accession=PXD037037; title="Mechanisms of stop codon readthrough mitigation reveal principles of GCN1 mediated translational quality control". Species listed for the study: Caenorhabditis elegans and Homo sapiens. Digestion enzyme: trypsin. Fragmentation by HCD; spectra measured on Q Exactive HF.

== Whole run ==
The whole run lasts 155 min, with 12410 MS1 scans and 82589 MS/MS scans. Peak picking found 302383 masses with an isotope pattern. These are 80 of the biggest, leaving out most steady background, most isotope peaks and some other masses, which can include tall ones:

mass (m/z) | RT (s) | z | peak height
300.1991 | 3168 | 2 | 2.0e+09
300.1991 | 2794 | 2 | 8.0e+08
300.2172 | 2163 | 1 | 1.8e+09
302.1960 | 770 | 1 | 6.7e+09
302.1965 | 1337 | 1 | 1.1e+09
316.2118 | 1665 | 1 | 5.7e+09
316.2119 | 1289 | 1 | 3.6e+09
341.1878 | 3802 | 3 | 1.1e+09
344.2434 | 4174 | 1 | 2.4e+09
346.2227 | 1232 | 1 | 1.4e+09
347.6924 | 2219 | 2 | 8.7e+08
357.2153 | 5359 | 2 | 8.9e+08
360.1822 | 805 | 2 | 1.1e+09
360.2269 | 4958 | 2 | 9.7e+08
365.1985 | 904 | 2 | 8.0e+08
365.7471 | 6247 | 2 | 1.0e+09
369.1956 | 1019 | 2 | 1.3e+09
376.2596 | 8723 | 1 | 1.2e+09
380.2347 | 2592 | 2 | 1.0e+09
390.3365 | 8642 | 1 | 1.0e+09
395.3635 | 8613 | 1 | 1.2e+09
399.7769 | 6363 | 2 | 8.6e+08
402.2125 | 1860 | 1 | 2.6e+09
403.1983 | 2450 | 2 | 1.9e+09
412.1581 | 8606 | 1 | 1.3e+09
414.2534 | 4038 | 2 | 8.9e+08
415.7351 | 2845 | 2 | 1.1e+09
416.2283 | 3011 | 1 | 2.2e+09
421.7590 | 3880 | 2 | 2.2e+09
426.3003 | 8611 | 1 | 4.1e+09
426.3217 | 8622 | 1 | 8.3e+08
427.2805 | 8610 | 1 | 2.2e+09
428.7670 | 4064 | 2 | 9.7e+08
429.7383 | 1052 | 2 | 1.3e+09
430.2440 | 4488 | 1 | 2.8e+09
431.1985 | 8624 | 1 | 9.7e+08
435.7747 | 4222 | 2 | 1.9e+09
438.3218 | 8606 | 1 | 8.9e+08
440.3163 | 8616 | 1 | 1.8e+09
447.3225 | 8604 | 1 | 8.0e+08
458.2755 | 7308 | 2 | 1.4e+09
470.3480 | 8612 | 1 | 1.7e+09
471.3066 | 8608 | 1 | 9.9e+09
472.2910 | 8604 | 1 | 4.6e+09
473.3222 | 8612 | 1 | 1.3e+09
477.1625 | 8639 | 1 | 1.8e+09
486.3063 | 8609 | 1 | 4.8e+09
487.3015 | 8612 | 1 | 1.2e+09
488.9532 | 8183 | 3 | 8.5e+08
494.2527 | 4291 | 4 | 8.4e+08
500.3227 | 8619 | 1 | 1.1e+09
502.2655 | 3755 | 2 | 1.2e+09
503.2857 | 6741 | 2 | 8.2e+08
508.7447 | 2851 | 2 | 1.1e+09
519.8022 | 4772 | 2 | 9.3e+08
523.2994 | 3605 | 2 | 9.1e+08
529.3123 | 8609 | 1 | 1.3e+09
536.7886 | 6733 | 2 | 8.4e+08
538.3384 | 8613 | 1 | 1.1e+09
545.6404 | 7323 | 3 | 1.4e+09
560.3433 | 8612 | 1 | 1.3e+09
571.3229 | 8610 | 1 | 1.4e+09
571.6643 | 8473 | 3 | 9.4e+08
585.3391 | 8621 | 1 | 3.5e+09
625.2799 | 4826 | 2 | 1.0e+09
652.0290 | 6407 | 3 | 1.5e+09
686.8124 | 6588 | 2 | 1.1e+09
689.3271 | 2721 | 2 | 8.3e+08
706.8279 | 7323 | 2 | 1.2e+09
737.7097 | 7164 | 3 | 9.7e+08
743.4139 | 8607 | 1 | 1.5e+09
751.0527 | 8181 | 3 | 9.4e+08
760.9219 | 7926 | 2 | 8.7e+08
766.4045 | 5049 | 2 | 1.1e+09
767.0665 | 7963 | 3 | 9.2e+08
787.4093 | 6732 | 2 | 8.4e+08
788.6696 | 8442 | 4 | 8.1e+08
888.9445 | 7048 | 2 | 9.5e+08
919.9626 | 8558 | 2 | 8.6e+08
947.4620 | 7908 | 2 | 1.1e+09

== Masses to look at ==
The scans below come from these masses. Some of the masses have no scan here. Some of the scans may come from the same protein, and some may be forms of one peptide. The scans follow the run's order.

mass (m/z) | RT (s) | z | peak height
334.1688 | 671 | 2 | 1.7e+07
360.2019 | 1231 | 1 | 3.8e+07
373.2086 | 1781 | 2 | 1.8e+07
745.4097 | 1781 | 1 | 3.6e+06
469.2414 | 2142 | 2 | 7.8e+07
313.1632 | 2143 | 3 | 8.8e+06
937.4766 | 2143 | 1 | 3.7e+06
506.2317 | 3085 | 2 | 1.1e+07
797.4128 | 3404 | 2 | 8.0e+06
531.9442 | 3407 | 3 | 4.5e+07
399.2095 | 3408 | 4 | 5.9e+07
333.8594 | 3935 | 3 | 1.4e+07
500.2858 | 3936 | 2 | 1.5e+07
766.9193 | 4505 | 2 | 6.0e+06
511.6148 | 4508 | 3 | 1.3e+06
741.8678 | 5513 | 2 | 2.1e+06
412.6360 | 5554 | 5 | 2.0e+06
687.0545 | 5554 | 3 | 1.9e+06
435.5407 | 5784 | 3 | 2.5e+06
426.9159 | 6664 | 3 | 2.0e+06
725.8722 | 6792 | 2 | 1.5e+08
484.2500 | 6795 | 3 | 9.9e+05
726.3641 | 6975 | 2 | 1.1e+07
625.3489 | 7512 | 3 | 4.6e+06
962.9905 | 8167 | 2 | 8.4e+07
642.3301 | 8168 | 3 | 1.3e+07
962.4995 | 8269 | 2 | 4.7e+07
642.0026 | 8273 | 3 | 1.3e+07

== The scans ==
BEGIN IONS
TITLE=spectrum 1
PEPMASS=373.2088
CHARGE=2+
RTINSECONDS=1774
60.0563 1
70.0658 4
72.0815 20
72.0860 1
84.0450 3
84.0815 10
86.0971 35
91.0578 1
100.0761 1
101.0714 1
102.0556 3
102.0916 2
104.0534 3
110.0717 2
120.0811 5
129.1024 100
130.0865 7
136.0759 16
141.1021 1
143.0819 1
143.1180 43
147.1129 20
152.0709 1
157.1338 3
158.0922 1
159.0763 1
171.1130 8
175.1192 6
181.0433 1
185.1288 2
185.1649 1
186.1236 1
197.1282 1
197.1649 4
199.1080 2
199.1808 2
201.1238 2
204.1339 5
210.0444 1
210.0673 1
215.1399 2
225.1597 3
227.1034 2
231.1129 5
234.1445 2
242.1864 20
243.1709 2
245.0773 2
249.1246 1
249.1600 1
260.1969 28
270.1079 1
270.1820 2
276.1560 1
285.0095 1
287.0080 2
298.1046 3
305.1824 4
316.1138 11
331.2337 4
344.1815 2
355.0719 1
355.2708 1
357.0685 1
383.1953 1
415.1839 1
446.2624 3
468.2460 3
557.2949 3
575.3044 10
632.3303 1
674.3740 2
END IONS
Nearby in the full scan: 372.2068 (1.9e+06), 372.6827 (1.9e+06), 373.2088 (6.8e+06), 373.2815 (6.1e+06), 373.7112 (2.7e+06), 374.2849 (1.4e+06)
Assigned peaks:
y1 +K 147.1129
y2 +I 260.1969
y3 +A 331.2337
y4 +D 446.2624
y5 +E 575.3044
y6 +V 674.3740
b2 +AV 171.1130
b4 +ED 415.1839
y1-H2O 129.1024
y1-NH3 130.0865
y2-H2O 242.1864
y2-NH3 243.1709
y5-H2O 557.2949
a2 143.1180
internal-AI-CO 157.1338
internal-AI 185.1288
internal-ED 245.0773
internal-EDA-H2O 298.1046
internal-EDA 316.1138
V immonium 72.0815
E-H2O immonium 84.0450
K-NH3 immonium 84.0815
L/I immonium 86.0971
E immonium 102.0556
Top hit: AVEDAIK
ID confidence: 99%

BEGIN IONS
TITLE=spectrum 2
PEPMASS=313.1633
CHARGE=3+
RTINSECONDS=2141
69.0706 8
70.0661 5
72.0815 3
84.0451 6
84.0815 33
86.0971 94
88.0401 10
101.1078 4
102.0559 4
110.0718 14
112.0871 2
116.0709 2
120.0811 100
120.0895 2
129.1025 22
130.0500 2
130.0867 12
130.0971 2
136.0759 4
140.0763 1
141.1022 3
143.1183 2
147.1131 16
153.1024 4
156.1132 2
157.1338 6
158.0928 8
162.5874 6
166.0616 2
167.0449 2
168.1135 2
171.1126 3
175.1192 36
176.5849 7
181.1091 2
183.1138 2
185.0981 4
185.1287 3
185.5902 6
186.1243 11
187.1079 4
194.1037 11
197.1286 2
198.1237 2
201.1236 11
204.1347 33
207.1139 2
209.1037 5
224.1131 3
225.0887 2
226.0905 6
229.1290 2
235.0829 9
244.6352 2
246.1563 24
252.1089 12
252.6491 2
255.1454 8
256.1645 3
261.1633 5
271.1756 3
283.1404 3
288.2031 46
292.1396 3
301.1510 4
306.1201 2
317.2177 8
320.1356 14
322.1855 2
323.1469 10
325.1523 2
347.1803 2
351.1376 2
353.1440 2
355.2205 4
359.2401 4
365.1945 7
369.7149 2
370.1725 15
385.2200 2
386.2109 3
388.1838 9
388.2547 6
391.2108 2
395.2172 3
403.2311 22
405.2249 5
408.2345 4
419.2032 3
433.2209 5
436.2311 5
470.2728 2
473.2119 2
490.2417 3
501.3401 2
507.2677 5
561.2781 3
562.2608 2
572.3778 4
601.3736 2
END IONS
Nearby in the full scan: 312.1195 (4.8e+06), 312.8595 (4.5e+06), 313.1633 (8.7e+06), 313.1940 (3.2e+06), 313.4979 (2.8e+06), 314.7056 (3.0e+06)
Assigned peaks:
y1 +R 175.1192
y2 +I 288.2031
y3 +D 403.2311
b2 +KG 186.1243
b3 +D 301.1510
b4 +S 388.1838
y1-NH3 158.0928
y2-NH3 271.1756
y3-H2O 385.2200
b2-H2O 168.1135
b3-H2O 283.1404
b4-H2O 370.1725
b4-H2O++ 185.5902
a1 101.1078
K-NH3 immonium 84.0815
L/I immonium 86.0971
D immonium 88.0401
R-NH3 immonium 112.0871
F immonium 120.0811
Top hit: KGDSFDIR
ID confidence: 99%
Probably co-isolated: INHAIAIGK (3+, m/z 312.86): y1 147.1131, y2 204.1347, y3 317.2177, b3 365.1945, y4 388.2547, b4 436.2311, y5 501.3401, y6 572.3778

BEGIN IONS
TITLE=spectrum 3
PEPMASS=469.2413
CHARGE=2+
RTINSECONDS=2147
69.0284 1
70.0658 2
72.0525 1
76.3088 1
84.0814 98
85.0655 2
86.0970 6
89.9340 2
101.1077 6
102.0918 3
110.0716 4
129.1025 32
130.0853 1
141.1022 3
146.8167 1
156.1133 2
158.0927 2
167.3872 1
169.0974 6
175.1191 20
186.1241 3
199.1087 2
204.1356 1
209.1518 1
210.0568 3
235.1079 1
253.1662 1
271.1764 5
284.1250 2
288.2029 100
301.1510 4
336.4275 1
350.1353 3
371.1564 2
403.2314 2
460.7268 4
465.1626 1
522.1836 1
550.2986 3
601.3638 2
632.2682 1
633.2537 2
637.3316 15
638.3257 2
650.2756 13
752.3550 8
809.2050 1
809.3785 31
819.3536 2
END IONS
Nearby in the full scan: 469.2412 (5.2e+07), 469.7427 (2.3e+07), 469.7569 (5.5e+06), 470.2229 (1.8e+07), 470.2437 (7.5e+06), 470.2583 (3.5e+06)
Same neutral mass as scan 2, at another charge and at about the same time. Recurring here: that scan's b2, b3, y1, y2 and y3.
Assigned peaks:
y1 +R 175.1191
y2 +I 288.2029
y3 +D 403.2314
y4 +F 550.2986
y5 +S 637.3316
y6 +D 752.3550
y7 +G 809.3785
b2 +KG 186.1241
b3 +D 301.1510
b6 +SFD 650.2756
y1-NH3 158.0927
y2-NH3 271.1764
b2-NH3 169.0974
b3-NH3 284.1250
b4-NH3 371.1564
b6-H2O 632.2682
b6-NH3 633.2537
a1 101.1077
prec-NH3++ 460.7268
internal-SF 235.1079
internal-DSF 350.1353
internal-DSFD 465.1626
K-NH3 immonium 84.0814
L/I immonium 86.0970
Top hit: KGDSFDIR
ID confidence: 99%

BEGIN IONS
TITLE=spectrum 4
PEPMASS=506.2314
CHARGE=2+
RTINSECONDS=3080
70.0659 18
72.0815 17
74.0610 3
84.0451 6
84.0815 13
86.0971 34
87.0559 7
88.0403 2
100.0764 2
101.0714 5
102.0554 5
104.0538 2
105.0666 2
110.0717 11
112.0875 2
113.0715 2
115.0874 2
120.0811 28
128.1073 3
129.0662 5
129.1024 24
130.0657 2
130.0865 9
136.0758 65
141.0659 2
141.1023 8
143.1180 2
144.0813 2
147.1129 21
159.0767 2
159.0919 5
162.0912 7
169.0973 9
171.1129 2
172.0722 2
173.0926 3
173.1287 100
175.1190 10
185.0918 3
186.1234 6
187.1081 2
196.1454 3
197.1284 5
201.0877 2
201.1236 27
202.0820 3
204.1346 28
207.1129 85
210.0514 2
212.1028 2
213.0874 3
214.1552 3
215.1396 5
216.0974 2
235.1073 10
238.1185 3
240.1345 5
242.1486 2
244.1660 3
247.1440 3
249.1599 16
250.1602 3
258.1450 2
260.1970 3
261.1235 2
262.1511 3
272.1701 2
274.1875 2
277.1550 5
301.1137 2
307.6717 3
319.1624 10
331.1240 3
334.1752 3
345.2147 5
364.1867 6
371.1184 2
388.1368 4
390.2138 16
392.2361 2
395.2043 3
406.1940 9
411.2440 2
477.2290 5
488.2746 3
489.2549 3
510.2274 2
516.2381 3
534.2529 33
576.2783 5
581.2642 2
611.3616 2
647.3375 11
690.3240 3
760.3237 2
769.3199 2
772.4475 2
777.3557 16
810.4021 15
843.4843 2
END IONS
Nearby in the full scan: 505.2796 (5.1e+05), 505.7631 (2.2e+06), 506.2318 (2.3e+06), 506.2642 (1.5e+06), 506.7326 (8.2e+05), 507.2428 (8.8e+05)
Assigned peaks:
y1 +K 147.1129
y2 +G 204.1346
y3 +W 390.2138
y5 +GE 576.2783
y6 +N 690.3240
y7 +S 777.3557
b2 +SF 235.1073
y1-H2O 129.1024
y1-NH3 130.0865
y2-H2O 186.1234
y2-NH3 187.1081
y7-NH3 760.3237
a2 207.1129
internal-NGE 301.1137
E-H2O immonium 84.0451
K-NH3 immonium 84.0815
N immonium 87.0559
E immonium 102.0554
F immonium 120.0811
W immonium 159.0919
Top hit: SFSNGEWGK
ID confidence: 99%

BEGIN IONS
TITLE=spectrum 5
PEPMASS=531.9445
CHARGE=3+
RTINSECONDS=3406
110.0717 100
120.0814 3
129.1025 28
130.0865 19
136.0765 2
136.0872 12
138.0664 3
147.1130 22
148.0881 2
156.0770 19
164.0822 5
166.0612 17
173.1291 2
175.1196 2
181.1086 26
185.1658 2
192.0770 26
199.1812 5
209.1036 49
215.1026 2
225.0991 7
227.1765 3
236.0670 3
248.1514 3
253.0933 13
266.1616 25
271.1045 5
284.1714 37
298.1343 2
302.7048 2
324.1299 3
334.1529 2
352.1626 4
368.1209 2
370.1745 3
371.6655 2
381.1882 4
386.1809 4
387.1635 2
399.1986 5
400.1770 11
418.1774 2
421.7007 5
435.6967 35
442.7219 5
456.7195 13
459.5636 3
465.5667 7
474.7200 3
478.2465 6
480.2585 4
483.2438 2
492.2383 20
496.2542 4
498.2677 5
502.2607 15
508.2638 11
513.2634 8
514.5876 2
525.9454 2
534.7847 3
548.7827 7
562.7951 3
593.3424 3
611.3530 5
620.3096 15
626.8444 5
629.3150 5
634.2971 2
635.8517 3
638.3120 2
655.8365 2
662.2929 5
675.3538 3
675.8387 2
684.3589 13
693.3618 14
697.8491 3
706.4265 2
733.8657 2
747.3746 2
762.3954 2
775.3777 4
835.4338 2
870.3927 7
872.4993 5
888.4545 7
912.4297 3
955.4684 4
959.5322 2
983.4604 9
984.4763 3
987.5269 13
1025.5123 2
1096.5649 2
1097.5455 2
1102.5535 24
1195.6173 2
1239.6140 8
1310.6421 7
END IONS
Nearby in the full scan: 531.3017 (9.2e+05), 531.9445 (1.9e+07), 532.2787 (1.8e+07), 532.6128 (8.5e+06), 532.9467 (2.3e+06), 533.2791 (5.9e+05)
Assigned peaks:
y1 +K 147.1130
y2 +H 284.1714
y3 +D 399.1986
y4 +V 498.2677
y5 +I 611.3530
y10++ 635.8517
y11++ +D 693.3618
y12+++ +H 508.2638
b2 +AH 209.1036
b3 +D 324.1299
b5++ +DR 298.1343
b6++ +F 371.6655
b7 +Q 870.3927
b7++ 435.6967
b8 +I 983.4604
b8++ 492.2383
b9 +I 1096.5649
b9++ 548.7827
b10 +V 1195.6173
b11 +D 1310.6421
b11++ 655.8365
y1-H2O 129.1025
y1-NH3 130.0865
y2-H2O 266.1616
y3-H2O 381.1882
y4-H2O 480.2585
y5-H2O 593.3424
y6-H2O 706.4265
y10-H2O++ 626.8444
y11-H2O++ 684.3589
a2 181.1086
prec-H2O+++ 525.9454
internal-II-CO 199.1812
internal-VD 215.1026
internal-HD-CO 225.0991
internal-II 227.1765
internal-HD 253.0933
internal-VDH 352.1626
internal-HDD 368.1209
internal-DDR 387.1635
H immonium 110.0717
F immonium 120.0814
Top hit: AHDDRFQIIVDHK
ID confidence: 99%

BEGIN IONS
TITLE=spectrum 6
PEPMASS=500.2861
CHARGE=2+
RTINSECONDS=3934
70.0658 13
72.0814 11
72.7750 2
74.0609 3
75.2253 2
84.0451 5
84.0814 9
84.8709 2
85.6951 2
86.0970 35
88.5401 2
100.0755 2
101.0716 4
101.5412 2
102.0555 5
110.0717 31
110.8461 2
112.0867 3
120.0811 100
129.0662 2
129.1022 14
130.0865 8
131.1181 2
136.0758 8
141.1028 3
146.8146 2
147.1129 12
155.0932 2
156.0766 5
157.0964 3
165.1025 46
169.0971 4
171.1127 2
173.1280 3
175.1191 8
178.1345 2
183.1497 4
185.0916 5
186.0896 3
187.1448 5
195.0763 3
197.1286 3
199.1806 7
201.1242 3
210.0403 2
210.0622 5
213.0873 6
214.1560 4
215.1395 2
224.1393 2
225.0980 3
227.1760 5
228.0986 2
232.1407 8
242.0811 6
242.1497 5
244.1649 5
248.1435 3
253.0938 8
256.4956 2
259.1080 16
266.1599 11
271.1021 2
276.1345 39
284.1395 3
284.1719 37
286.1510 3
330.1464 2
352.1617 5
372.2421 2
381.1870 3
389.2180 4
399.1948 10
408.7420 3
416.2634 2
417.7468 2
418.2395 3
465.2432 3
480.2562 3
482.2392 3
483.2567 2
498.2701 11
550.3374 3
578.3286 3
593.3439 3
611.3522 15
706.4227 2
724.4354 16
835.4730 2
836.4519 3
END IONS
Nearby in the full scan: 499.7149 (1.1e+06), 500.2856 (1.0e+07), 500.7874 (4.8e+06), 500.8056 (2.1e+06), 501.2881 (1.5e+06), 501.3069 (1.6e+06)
Compared with scan 5, this peptide measures about 594.25 Da lighter. Shared peaks include that scan's y1, y2, y3, y4 and y5. Shifted by that mass: that scan's b7 to 276.1345 (b2 here).
Assigned peaks:
y1 +K 147.1129
y2 +H 284.1719
y3 +D 399.1948
y4 +V 498.2701
y5 +I 611.3522
y6 +I 724.4354
b2 +FQ 276.1345
b3 +I 389.2180
y1-H2O 129.1022
y1-NH3 130.0865
y2-H2O 266.1599
y3-H2O 381.1870
y4-H2O 480.2562
y5-H2O 593.3439
y6-H2O 706.4227
y7-NH3 835.4730
y7-H2O++ 417.7468
y7-NH3++ 418.2395
b2-NH3 259.1080
internal-II-CO 199.1806
internal-QI-CO 214.1560
internal-DH-CO 225.0980
internal-II 227.1760
internal-QI 242.1497
internal-DH 253.0938
internal-VDH 352.1617
internal-IVDH 465.2432
V immonium 72.0814
Q-NH3 immonium 84.0451
K-NH3 immonium 84.0814
L/I immonium 86.0970
Q immonium 101.0716
H immonium 110.0717
F immonium 120.0811
Top hit: FQIIVDHK
ID confidence: 99%

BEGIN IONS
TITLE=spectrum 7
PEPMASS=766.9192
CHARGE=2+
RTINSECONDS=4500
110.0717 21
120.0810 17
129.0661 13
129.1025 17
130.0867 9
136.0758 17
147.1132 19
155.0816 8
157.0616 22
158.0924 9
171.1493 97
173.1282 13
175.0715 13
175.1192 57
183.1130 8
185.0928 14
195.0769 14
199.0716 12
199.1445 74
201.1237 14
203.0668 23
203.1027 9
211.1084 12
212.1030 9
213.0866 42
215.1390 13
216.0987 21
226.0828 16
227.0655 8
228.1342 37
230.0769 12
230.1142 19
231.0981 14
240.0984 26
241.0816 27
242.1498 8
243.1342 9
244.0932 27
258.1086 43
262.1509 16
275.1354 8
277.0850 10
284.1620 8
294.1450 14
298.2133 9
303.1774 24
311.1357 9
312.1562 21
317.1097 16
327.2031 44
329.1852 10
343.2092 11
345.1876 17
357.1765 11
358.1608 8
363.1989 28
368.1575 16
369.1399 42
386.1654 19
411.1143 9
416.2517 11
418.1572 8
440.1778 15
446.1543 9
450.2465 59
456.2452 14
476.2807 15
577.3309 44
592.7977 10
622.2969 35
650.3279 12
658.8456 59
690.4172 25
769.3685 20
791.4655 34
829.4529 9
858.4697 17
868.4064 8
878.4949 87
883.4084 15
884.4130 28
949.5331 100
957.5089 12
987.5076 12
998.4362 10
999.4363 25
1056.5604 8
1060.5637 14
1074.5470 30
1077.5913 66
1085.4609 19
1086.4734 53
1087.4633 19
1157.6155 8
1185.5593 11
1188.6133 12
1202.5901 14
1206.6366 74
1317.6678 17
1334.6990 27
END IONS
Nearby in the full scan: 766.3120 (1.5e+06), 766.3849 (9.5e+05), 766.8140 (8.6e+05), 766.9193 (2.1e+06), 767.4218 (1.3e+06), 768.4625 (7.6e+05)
Assigned peaks:
y1 +R 175.1192
y2 +S 262.1509
y3 +T 363.1989
y4 +L 476.2807
y5 +T 577.3309
y6 +L 690.4172
y7 +T 791.4655
y8 +S 878.4949
y9 +A 949.5331
y10 +Q 1077.5913
y11 +E 1206.6366
y12 +Q 1334.6990
b2 +VV 199.1445
b3 +Q 327.2031
b4 +E 456.2452
y1-NH3 158.0924
y3-H2O 345.1876
y10-NH3 1060.5637
y11-H2O 1188.6133
y12-NH3 1317.6678
y12-H2O++ 658.8456
a2 171.1493
internal-TL 215.1390
internal-VQ 228.1342
internal-QE-CO 230.1142
internal-QE-H2O 240.0984
internal-QE 258.1086
internal-VQE 357.1765
internal-QEQ-H2O 368.1575
internal-QEQ 386.1654
Top hit: VVQEQASTLTLTSR
ID confidence: 99%

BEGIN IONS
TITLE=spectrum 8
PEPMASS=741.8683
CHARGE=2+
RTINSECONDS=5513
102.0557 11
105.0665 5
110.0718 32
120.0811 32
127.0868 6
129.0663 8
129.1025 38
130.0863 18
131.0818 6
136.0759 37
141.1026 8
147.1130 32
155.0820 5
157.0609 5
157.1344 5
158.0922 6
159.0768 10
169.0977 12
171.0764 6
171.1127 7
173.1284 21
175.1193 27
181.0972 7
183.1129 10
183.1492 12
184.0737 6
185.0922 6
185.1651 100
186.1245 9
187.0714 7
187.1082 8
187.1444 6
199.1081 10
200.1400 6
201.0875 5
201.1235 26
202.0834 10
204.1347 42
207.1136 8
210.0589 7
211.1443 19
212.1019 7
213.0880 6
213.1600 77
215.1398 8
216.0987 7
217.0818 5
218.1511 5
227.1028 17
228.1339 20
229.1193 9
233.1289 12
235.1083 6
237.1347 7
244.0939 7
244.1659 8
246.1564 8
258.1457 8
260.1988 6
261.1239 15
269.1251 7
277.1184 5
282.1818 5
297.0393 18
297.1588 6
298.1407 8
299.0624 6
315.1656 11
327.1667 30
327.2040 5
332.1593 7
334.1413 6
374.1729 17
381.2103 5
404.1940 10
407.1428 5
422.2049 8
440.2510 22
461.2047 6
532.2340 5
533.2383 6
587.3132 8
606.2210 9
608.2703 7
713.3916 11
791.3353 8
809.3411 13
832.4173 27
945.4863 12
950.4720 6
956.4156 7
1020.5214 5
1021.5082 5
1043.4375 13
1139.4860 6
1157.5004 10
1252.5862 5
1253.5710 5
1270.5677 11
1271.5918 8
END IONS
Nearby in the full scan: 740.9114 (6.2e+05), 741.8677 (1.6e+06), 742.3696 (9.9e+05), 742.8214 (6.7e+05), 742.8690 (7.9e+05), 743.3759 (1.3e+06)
Assigned peaks:
y1 +K 147.1130
y2 +G 204.1347
y3 +W(diox) 422.2049
y5 +GE 608.2703
y7 +SN 809.3411
y8 +F 956.4156
y9 +S 1043.4375
y10 +N 1157.5004
y11 +L 1270.5677
b2 +IV 213.1600
y1-H2O 129.1025
y1-NH3 130.0863
y2-H2O 186.1245
y2-NH3 187.1082
y3-H2O 404.1940
y4-H2O 533.2383
y7-H2O 791.3353
y10-H2O 1139.4860
a2 185.1651
internal-LNS-H2O 297.1588
internal-LNS 315.1656
internal-VLN 327.2040
E immonium 102.0557
F immonium 120.0811
Top hit: IVLNSFSNGEW(diox)GK
ID confidence: 90%

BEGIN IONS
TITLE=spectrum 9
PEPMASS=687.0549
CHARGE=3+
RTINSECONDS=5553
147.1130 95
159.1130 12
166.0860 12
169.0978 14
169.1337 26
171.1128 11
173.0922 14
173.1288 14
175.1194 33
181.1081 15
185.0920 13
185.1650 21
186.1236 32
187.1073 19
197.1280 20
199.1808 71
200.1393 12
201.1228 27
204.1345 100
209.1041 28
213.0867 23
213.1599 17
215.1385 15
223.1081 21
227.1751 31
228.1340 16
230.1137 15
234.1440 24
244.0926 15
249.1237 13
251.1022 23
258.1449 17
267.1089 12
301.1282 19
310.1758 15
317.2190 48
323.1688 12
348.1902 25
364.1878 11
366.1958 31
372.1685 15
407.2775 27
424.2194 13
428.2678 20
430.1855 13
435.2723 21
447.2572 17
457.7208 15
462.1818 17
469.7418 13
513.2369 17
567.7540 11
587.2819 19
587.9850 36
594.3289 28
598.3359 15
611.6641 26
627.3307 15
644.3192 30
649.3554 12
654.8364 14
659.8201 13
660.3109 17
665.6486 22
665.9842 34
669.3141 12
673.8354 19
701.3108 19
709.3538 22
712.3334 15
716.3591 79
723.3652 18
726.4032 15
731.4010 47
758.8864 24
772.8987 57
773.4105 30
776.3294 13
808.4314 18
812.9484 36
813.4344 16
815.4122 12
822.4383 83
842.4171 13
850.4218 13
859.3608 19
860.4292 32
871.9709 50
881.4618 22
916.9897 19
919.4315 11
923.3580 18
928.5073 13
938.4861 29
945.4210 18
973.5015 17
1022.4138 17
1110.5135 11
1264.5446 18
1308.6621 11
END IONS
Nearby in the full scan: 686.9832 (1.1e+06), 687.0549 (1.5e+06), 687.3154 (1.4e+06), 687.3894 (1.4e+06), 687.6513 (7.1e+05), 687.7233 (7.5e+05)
Assigned peaks:
y1 +K 147.1130
y2 +G 204.1345
y3 +L 317.2190
y3++ 159.1130
y14++ 812.9484
y15+++ +H 587.9850
y16++ +A 916.9897
y16+++ 611.6641
y17+++ +L 649.3554
b2 +LL 227.1751
b4 +AH 435.2723
b5 +Y 598.3359
b7 +HD 850.4218
b12++ 716.3591
b13++ +I 772.8987
b14++ +V 822.4383
b15++ +V 871.9709
b16++ +L 928.5073
y2-H2O 186.1236
y2-NH3 187.1073
b14-H2O++ 813.4344
a2 199.1808
a4 407.2775
internal-AHY 372.1685
Top hit: LLAHYHDNVRPDIVVLGK
ID confidence: 99%
Probably co-isolated: VM(ox)RDEEM(ox)YLEHFVNSK (3+, m/z 686.98): y2 234.1440, y3 348.1902, y4 447.2572, y5 594.3289, b6 776.3294, y7 860.4292, b7 923.3580

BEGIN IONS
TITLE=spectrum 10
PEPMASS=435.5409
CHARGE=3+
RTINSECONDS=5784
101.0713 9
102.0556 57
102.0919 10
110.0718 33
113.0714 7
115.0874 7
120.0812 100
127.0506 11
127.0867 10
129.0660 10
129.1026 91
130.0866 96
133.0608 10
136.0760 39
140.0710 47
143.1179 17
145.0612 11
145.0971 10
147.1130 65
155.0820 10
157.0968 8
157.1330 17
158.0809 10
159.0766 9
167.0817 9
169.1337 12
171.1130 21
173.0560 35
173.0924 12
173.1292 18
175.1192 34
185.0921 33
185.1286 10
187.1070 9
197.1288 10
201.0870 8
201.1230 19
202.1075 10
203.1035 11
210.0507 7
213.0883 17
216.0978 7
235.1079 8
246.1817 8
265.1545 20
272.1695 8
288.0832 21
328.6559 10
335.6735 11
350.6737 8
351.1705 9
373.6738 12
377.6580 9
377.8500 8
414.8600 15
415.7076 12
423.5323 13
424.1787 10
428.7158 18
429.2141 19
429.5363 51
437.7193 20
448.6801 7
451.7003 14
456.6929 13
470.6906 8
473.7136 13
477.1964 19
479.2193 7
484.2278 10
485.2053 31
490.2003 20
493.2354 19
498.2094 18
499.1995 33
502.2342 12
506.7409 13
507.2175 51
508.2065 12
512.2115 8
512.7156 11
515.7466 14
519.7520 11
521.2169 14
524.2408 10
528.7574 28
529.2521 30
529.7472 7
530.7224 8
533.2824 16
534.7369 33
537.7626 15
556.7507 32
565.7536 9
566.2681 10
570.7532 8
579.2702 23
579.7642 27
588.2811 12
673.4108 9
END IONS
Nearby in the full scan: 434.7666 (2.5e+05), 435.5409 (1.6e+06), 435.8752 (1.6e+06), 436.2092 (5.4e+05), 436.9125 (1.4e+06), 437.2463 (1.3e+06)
Assigned peaks: no assignments
Top hit: unidentified

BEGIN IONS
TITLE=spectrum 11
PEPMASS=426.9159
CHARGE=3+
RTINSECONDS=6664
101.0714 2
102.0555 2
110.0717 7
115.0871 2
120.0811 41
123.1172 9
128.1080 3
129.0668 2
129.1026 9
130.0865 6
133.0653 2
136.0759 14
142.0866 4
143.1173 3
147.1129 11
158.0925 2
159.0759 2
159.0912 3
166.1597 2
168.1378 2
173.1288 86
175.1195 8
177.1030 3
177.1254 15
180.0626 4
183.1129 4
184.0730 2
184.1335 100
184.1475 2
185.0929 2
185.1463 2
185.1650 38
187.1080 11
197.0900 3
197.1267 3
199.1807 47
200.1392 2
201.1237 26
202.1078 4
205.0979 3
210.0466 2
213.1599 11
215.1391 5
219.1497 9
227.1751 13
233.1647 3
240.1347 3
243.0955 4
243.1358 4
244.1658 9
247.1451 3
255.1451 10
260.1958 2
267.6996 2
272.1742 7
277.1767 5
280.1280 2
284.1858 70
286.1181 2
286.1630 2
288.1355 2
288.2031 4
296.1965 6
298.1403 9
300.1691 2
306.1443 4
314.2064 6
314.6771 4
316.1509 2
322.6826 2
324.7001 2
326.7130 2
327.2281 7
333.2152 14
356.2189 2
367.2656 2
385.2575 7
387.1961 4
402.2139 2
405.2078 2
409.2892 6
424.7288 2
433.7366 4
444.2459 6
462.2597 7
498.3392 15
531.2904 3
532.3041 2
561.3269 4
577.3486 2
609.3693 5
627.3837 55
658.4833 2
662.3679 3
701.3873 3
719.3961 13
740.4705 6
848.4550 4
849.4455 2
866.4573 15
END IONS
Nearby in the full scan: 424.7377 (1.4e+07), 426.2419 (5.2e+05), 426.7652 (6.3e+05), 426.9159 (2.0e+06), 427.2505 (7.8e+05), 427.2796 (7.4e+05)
Assigned peaks:
y1 +K 147.1129
y2 +K(cm) 333.2152
y3 +E 462.2597
y4 +V 561.3269
y5 +T 662.3679
y6 +G 719.3961
y7 +F 866.4573
y7++ 433.7366
b2 +SL 201.1237
b3 +L 314.2064
y1-H2O 129.1026
y1-NH3 130.0865
y3-H2O 444.2459
y5-H2O++ 322.6826
y6-H2O 701.3873
y7-H2O 848.4550
y7-NH3 849.4455
y7-H2O++ 424.7288
y9-NH3++ 531.2904
b2-H2O 183.1129
b3-H2O 296.1965
a2 173.1288
internal-FGT-H2O 288.1355
internal-FGT 306.1443
E immonium 102.0555
F immonium 120.0811
Top hit: SLLVFGTVEK(cm)K
ID confidence: 75%

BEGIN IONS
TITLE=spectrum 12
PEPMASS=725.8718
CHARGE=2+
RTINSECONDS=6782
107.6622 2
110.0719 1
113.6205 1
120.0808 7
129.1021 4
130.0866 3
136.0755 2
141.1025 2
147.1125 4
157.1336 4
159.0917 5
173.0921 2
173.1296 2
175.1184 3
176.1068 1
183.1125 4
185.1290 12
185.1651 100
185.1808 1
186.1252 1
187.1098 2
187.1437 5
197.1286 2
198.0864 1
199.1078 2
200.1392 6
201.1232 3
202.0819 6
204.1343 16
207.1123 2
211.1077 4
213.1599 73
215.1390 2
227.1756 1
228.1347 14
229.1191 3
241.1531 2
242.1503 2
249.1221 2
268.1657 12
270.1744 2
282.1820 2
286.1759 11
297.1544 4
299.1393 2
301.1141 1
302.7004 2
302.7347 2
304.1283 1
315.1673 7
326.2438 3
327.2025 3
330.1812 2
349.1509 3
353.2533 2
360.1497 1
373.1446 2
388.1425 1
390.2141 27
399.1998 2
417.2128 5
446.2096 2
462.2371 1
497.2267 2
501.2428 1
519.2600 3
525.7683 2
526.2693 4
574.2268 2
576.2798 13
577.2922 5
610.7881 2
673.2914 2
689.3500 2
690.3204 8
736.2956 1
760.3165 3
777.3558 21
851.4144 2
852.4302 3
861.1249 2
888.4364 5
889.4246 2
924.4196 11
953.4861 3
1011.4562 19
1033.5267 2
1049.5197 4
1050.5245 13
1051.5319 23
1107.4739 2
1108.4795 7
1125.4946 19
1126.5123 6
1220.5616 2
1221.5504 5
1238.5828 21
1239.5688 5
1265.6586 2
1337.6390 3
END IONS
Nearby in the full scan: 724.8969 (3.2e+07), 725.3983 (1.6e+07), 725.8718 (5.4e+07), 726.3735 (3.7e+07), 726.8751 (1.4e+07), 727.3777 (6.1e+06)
Against scan 8, the neutral mass is about 31.99 Da lighter. Recurring here: scan 8's b2, y1 and y2. Moved by the same mass: that scan's y3 to 390.2141, y5 to 576.2798, y7 to 777.3558, y8 to 924.4196, y9 to 1011.4562.
Assigned peaks:
y1 +K 147.1125
y2 +G 204.1343
y3 +W 390.2141
y4 +E 519.2600
y5 +G 576.2798
y6 +N 690.3204
y7 +S 777.3558
y8 +F 924.4196
y9 +S 1011.4562
y10 +N 1125.4946
y11 +L 1238.5828
y12 +V 1337.6390
b2 +IV 213.1599
b3 +L 326.2438
y1-H2O 129.1021
y1-NH3 130.0866
y2-H2O 186.1252
y2-NH3 187.1098
y4-H2O 501.2428
y6-NH3 673.2914
y7-NH3 760.3165
y9-H2O++ 497.2267
y10-H2O 1107.4739
y10-NH3 1108.4795
y11-H2O 1220.5616
y11-NH3 1221.5504
y11-H2O++ 610.7881
a2 185.1651
internal-LN-CO 200.1392
internal-NS 202.0819
internal-LN 228.1347
internal-LNS-H2O 297.1544
internal-NGE 301.1141
internal-LNS 315.1673
internal-VLN 327.2025
internal-NSF 349.1509
internal-LNSF 462.2371
F immonium 120.0808
W immonium 159.0917
Top hit: IVLNSFSNGEWGK
ID confidence: 99%

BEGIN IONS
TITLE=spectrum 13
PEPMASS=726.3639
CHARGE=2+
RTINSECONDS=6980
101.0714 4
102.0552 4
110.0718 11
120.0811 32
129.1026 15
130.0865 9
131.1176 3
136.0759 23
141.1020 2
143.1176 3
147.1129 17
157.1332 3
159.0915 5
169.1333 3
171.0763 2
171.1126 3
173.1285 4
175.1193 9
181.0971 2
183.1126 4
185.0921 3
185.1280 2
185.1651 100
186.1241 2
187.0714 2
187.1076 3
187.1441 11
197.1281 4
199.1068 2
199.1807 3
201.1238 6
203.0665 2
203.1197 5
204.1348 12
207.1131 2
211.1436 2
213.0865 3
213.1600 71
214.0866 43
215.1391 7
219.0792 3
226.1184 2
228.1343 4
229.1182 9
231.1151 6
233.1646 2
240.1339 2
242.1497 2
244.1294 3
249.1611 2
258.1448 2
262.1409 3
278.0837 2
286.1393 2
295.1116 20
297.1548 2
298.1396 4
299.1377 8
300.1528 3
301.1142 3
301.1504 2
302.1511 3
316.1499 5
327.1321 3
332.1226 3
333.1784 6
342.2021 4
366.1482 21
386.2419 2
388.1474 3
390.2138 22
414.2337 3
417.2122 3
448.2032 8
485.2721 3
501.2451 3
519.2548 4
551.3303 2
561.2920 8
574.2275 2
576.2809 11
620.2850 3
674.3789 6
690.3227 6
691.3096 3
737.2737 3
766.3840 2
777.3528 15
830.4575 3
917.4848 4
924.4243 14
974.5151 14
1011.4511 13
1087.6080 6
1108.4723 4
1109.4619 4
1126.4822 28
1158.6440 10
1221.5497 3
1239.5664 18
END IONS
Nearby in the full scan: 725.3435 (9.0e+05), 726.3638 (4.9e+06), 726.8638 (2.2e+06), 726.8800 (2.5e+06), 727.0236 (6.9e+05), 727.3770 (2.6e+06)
Against scan 12, this peptide measures about 0.98 Da heavier. The peaks in common include that scan's y2, y3, y4, y5, y6, y7, y8 and y9. Moved by the same mass: that scan's y10 to 1126.4822, y11 to 1239.5664.
Assigned peaks:
y1 +K 147.1129
y2 +G 204.1348
y3 +W 390.2138
y4 +E 519.2548
y5 +G 576.2809
y6 +N 690.3227
y7 +S 777.3528
y8 +F 924.4243
y9 +S 1011.4511
y10 +N(deam) 1126.4822
y11 +L 1239.5664
y11++ 620.2850
b2 +IV 213.1600
y1-H2O 129.1026
y1-NH3 130.0865
y2-H2O 186.1241
y2-NH3 187.1076
y4-H2O 501.2451
y10-H2O 1108.4723
y10-NH3 1109.4619
y11-H2O 1221.5497
a2 185.1651
internal-GE 187.0714
internal-LN(deam)-CO 201.1238
internal-N(deam)S 203.0665
internal-LN(deam) 229.1182
internal-LN(deam)S-H2O 298.1396
internal-NGE 301.1142
internal-LN(deam)S 316.1499
internal-SNGE 388.1474
E immonium 102.0552
F immonium 120.0811
W immonium 159.0915
Top hit: IVLN(deam)SFSNGEWGK
ID confidence: 99%

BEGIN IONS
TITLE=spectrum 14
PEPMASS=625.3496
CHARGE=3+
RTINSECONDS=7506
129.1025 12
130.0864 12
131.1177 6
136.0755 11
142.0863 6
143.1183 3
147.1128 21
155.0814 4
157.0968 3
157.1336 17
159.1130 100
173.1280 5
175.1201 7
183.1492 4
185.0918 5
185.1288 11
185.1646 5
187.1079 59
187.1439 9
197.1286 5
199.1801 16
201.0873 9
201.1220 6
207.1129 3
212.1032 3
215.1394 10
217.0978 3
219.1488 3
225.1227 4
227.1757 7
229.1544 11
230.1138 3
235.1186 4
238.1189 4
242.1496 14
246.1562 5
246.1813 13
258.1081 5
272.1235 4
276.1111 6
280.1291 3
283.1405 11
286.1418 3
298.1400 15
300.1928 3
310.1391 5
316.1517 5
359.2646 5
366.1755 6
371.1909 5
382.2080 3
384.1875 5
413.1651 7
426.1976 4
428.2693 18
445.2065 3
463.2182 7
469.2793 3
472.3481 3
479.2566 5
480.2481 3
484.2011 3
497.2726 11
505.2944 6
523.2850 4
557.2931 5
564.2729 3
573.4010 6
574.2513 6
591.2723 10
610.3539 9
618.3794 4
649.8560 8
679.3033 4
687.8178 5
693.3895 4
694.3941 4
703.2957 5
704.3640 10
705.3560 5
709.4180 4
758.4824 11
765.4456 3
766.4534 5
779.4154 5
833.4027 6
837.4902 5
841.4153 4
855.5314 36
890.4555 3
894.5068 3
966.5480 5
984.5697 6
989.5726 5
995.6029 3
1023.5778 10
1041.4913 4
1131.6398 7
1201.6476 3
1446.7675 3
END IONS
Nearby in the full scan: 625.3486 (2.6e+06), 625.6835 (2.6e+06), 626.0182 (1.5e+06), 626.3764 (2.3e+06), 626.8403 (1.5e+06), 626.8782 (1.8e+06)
Assigned peaks:
y1 +K 147.1128
y2 +V 246.1813
y3 +I 359.2646
y4 +L 472.3481
y5 +T 573.4010
y7 +GQ 758.4824
y8 +P 855.5314
y8++ 428.2693
y9 +E 984.5697
y10 +F 1131.6398
y12 +EK(cm) 1446.7675
b2 +SV 187.1079
b3 +L 300.1928
b5 +QE 557.2931
b7 +K(cm)F 890.4555
y1-H2O 129.1025
y1-NH3 130.0864
y2-NH3 229.1544
y9-H2O 966.5480
y13-NH3++ 779.4154
a2 159.1130
internal-PG 155.0814
internal-TL-CO 187.1439
internal-TL-H2O 197.1286
internal-LI-CO 199.1801
internal-QT-H2O 212.1032
internal-TL 215.1394
internal-LI 227.1757
internal-QT 230.1138
internal-LQ 242.1496
internal-QE 258.1081
internal-PGQ 283.1405
internal-EK(cm)-H2O 298.1400
internal-EK(cm) 316.1517
internal-LQE 371.1909
internal-PGQT 384.1875
internal-EK(cm)F-H2O 445.2065
internal-EK(cm)F 463.2182
internal-PGQTL 497.2726
internal-PGQTLI 610.3539
Top hit: SVLQEK(cm)FEPGQTLIVK
ID confidence: 75%

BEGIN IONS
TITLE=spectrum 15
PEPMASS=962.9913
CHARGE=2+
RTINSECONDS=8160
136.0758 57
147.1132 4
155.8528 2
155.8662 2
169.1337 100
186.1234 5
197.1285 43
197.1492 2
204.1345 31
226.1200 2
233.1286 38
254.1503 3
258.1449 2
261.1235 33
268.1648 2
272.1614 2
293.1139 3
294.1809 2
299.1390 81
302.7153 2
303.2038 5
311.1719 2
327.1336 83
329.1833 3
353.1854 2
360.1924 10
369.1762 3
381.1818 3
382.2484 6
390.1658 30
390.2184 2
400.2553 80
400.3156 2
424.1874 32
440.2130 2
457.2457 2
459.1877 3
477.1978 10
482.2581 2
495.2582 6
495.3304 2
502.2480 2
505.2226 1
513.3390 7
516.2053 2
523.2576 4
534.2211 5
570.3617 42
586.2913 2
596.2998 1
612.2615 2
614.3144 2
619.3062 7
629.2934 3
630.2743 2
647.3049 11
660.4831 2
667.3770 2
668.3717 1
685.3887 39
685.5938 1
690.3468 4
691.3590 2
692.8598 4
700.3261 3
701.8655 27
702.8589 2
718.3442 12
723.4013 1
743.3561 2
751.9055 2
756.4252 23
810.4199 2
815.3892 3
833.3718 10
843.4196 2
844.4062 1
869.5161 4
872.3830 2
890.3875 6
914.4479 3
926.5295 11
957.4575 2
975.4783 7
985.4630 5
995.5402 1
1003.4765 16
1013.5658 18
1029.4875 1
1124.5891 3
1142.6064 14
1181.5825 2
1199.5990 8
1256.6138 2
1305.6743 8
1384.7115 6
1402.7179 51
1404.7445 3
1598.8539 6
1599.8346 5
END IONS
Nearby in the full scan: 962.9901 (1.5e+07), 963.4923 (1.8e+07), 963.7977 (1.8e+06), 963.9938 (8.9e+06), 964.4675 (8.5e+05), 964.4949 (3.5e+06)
Assigned peaks:
y1 +K 147.1132
y2 +G 204.1345
y3 +V 303.2038
y4 +P 400.2553
y5 +L 513.3390
y6 +G 570.3617
y7 +N(deam) 685.3887
y8 +A 756.4252
y9 +L 869.5161
y10 +G 926.5295
y11 +S 1013.5658
y12 +E 1142.6064
y13 +Y 1305.6743
y14 +P 1402.7179
y14++ 701.8655
y16 +PV 1598.8539
b2 +YY 327.1336
b3 +P 424.1874
b4 +V 523.2576
y2-H2O 186.1234
y4-H2O 382.2484
y12-H2O 1124.5891
y14-H2O 1384.7115
y14-H2O++ 692.8598
a2 299.1390
a4 495.2582
internal-PV-CO 169.1337
internal-PV 197.1285
internal-YP-CO 233.1286
internal-PVG 254.1503
internal-SGL 258.1449
internal-YP 261.1235
internal-GLP 268.1648
internal-YE 293.1139
internal-PVP 294.1809
internal-SGLA 329.1833
internal-YPV 360.1924
internal-PYE 390.1658
internal-YPVP 457.2457
internal-PYES 477.1978
internal-PYESG 534.2211
internal-PVPYE 586.2913
internal-PYESGL 647.3049
Y immonium 136.0758
Top hit: YYPVPYESGLAN(deam)GLPVGK
ID confidence: 99%

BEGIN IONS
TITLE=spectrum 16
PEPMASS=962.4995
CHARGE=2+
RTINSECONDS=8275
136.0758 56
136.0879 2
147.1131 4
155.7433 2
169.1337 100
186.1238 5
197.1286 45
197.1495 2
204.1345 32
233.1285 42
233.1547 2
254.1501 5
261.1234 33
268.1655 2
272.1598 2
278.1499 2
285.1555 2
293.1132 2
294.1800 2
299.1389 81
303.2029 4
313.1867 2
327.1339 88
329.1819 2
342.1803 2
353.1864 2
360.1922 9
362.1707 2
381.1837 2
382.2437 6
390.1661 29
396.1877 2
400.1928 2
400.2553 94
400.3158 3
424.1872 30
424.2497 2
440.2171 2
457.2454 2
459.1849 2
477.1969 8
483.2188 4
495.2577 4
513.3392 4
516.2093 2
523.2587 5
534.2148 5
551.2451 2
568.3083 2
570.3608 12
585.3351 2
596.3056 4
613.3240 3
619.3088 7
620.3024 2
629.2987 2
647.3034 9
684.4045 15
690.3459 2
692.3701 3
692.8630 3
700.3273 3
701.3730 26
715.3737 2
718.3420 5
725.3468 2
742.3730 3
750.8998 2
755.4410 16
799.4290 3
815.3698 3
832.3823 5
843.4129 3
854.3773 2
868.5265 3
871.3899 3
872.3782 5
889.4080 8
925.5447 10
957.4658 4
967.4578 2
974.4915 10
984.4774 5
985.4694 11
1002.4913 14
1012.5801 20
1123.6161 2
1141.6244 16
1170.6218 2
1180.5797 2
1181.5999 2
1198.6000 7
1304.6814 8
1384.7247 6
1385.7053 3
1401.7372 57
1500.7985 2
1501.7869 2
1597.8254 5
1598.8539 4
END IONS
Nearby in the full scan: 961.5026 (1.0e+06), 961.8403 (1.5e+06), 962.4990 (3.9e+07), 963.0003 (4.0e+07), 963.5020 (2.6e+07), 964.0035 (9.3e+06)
Relative to scan 15, the neutral mass is about 0.98 Da lighter. Shared peaks include scan 15's b3, b4, y1, y2, y3, y4, y5 and y6. Shifted by that mass: that scan's y7 to 684.4045, y8 to 755.4410, y9 to 868.5265, y10 to 925.5447, y11 to 1012.5801.
Assigned peaks:
y1 +K 147.1131
y2 +G 204.1345
y3 +V 303.2029
y4 +P 400.2553
y5 +L 513.3392
y6 +G 570.3608
y7 +N 684.4045
y8 +A 755.4410
y9 +L 868.5265
y10 +G 925.5447
y11 +S 1012.5801
y12 +E 1141.6244
y13 +Y 1304.6814
y14 +P 1401.7372
y14++ 701.3730
y15 +V 1500.7985
y15++ 750.8998
y16++ +P 799.4290
b2 +YY 327.1339
b3 +P 424.1872
b4 +V 523.2587
b5 +P 620.3024
y2-H2O 186.1238
y4-H2O 382.2437
y12-H2O 1123.6161
y14-H2O++ 692.3701
y14-NH3++ 692.8630
a2 299.1389
a3 396.1877
a4 495.2577
internal-PV-CO 169.1337
internal-PV 197.1286
internal-YP-CO 233.1285
internal-PVG 254.1501
internal-YP 261.1234
internal-GLP 268.1655
internal-NGL 285.1555
internal-YE 293.1132
internal-PVP 294.1800
internal-SGLA 329.1819
internal-YPV 360.1922
internal-PYE 390.1661
internal-YPVP 457.2454
internal-PYES 477.1969
internal-PYESGL 647.3034
Y immonium 136.0758
Top hit: YYPVPYESGLANGLPVGK
ID confidence: 99%

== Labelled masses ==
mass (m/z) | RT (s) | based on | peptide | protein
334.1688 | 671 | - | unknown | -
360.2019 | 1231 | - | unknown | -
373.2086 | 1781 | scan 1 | AVEDAIK | oatr-1
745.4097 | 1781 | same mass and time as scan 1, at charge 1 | AVEDAIK | oatr-1
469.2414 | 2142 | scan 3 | KGDSFDIR | lec-1
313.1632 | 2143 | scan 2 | KGDSFDIR | lec-1
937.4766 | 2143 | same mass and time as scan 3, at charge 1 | KGDSFDIR | lec-1
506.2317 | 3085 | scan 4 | SFSNGEWGK | lec-1
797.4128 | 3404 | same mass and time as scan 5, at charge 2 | AHDDRFQIIVDHK | lec-1
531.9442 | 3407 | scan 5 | AHDDRFQIIVDHK | lec-1
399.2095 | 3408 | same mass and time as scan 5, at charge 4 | AHDDRFQIIVDHK | lec-1
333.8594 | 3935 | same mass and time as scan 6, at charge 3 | FQIIVDHK | lec-1
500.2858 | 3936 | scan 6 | FQIIVDHK | lec-1
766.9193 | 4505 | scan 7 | VVQEQASTLTLTSR | oatr-1
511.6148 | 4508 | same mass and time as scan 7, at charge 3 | VVQEQASTLTLTSR | oatr-1
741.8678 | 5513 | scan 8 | IVLNSFSNGEW(diox)GK | lec-1
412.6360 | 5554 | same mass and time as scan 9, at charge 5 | LLAHYHDNVRPDIVVLGK | oatr-1
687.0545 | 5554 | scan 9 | LLAHYHDNVRPDIVVLGK | oatr-1
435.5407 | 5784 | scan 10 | unknown | -
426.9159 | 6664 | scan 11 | SLLVFGTVEK(cm)K (uncertain) | lec-1, if the peptide is right
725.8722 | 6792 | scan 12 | IVLNSFSNGEWGK | lec-1
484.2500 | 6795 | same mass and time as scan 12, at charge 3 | IVLNSFSNGEWGK | lec-1
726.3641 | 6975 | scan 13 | IVLN(deam)SFSNGEWGK | lec-1
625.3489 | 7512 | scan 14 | SVLQEK(cm)FEPGQTLIVK (uncertain) | lec-1, if the peptide is right
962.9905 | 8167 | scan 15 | YYPVPYESGLAN(deam)GLPVGK | lec-1
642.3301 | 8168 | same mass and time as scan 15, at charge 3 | YYPVPYESGLAN(deam)GLPVGK | lec-1
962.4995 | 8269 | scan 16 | YYPVPYESGLANGLPVGK | lec-1
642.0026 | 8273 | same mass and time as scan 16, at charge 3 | YYPVPYESGLANGLPVGK | lec-1

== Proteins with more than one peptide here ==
- Scans 1, 7 and 9: 3 peptides of Probable ornithine aminotransferase, mitochondrial (oatr-1, Q18040). These scans cover residues 81-94, 195-201 and 256-273 of its 422 residues.
- Scans 2, 3, 4, 5, 6, 8, 12, 13, 15 and 16: 6 peptides of 32 kDa beta-galactoside-binding lectin (lec-1, P36573). These scans cover residues 69-81, 91-98, 101-113 and 147-164 of its 279 residues. Scans 11 and 14 may belong here too.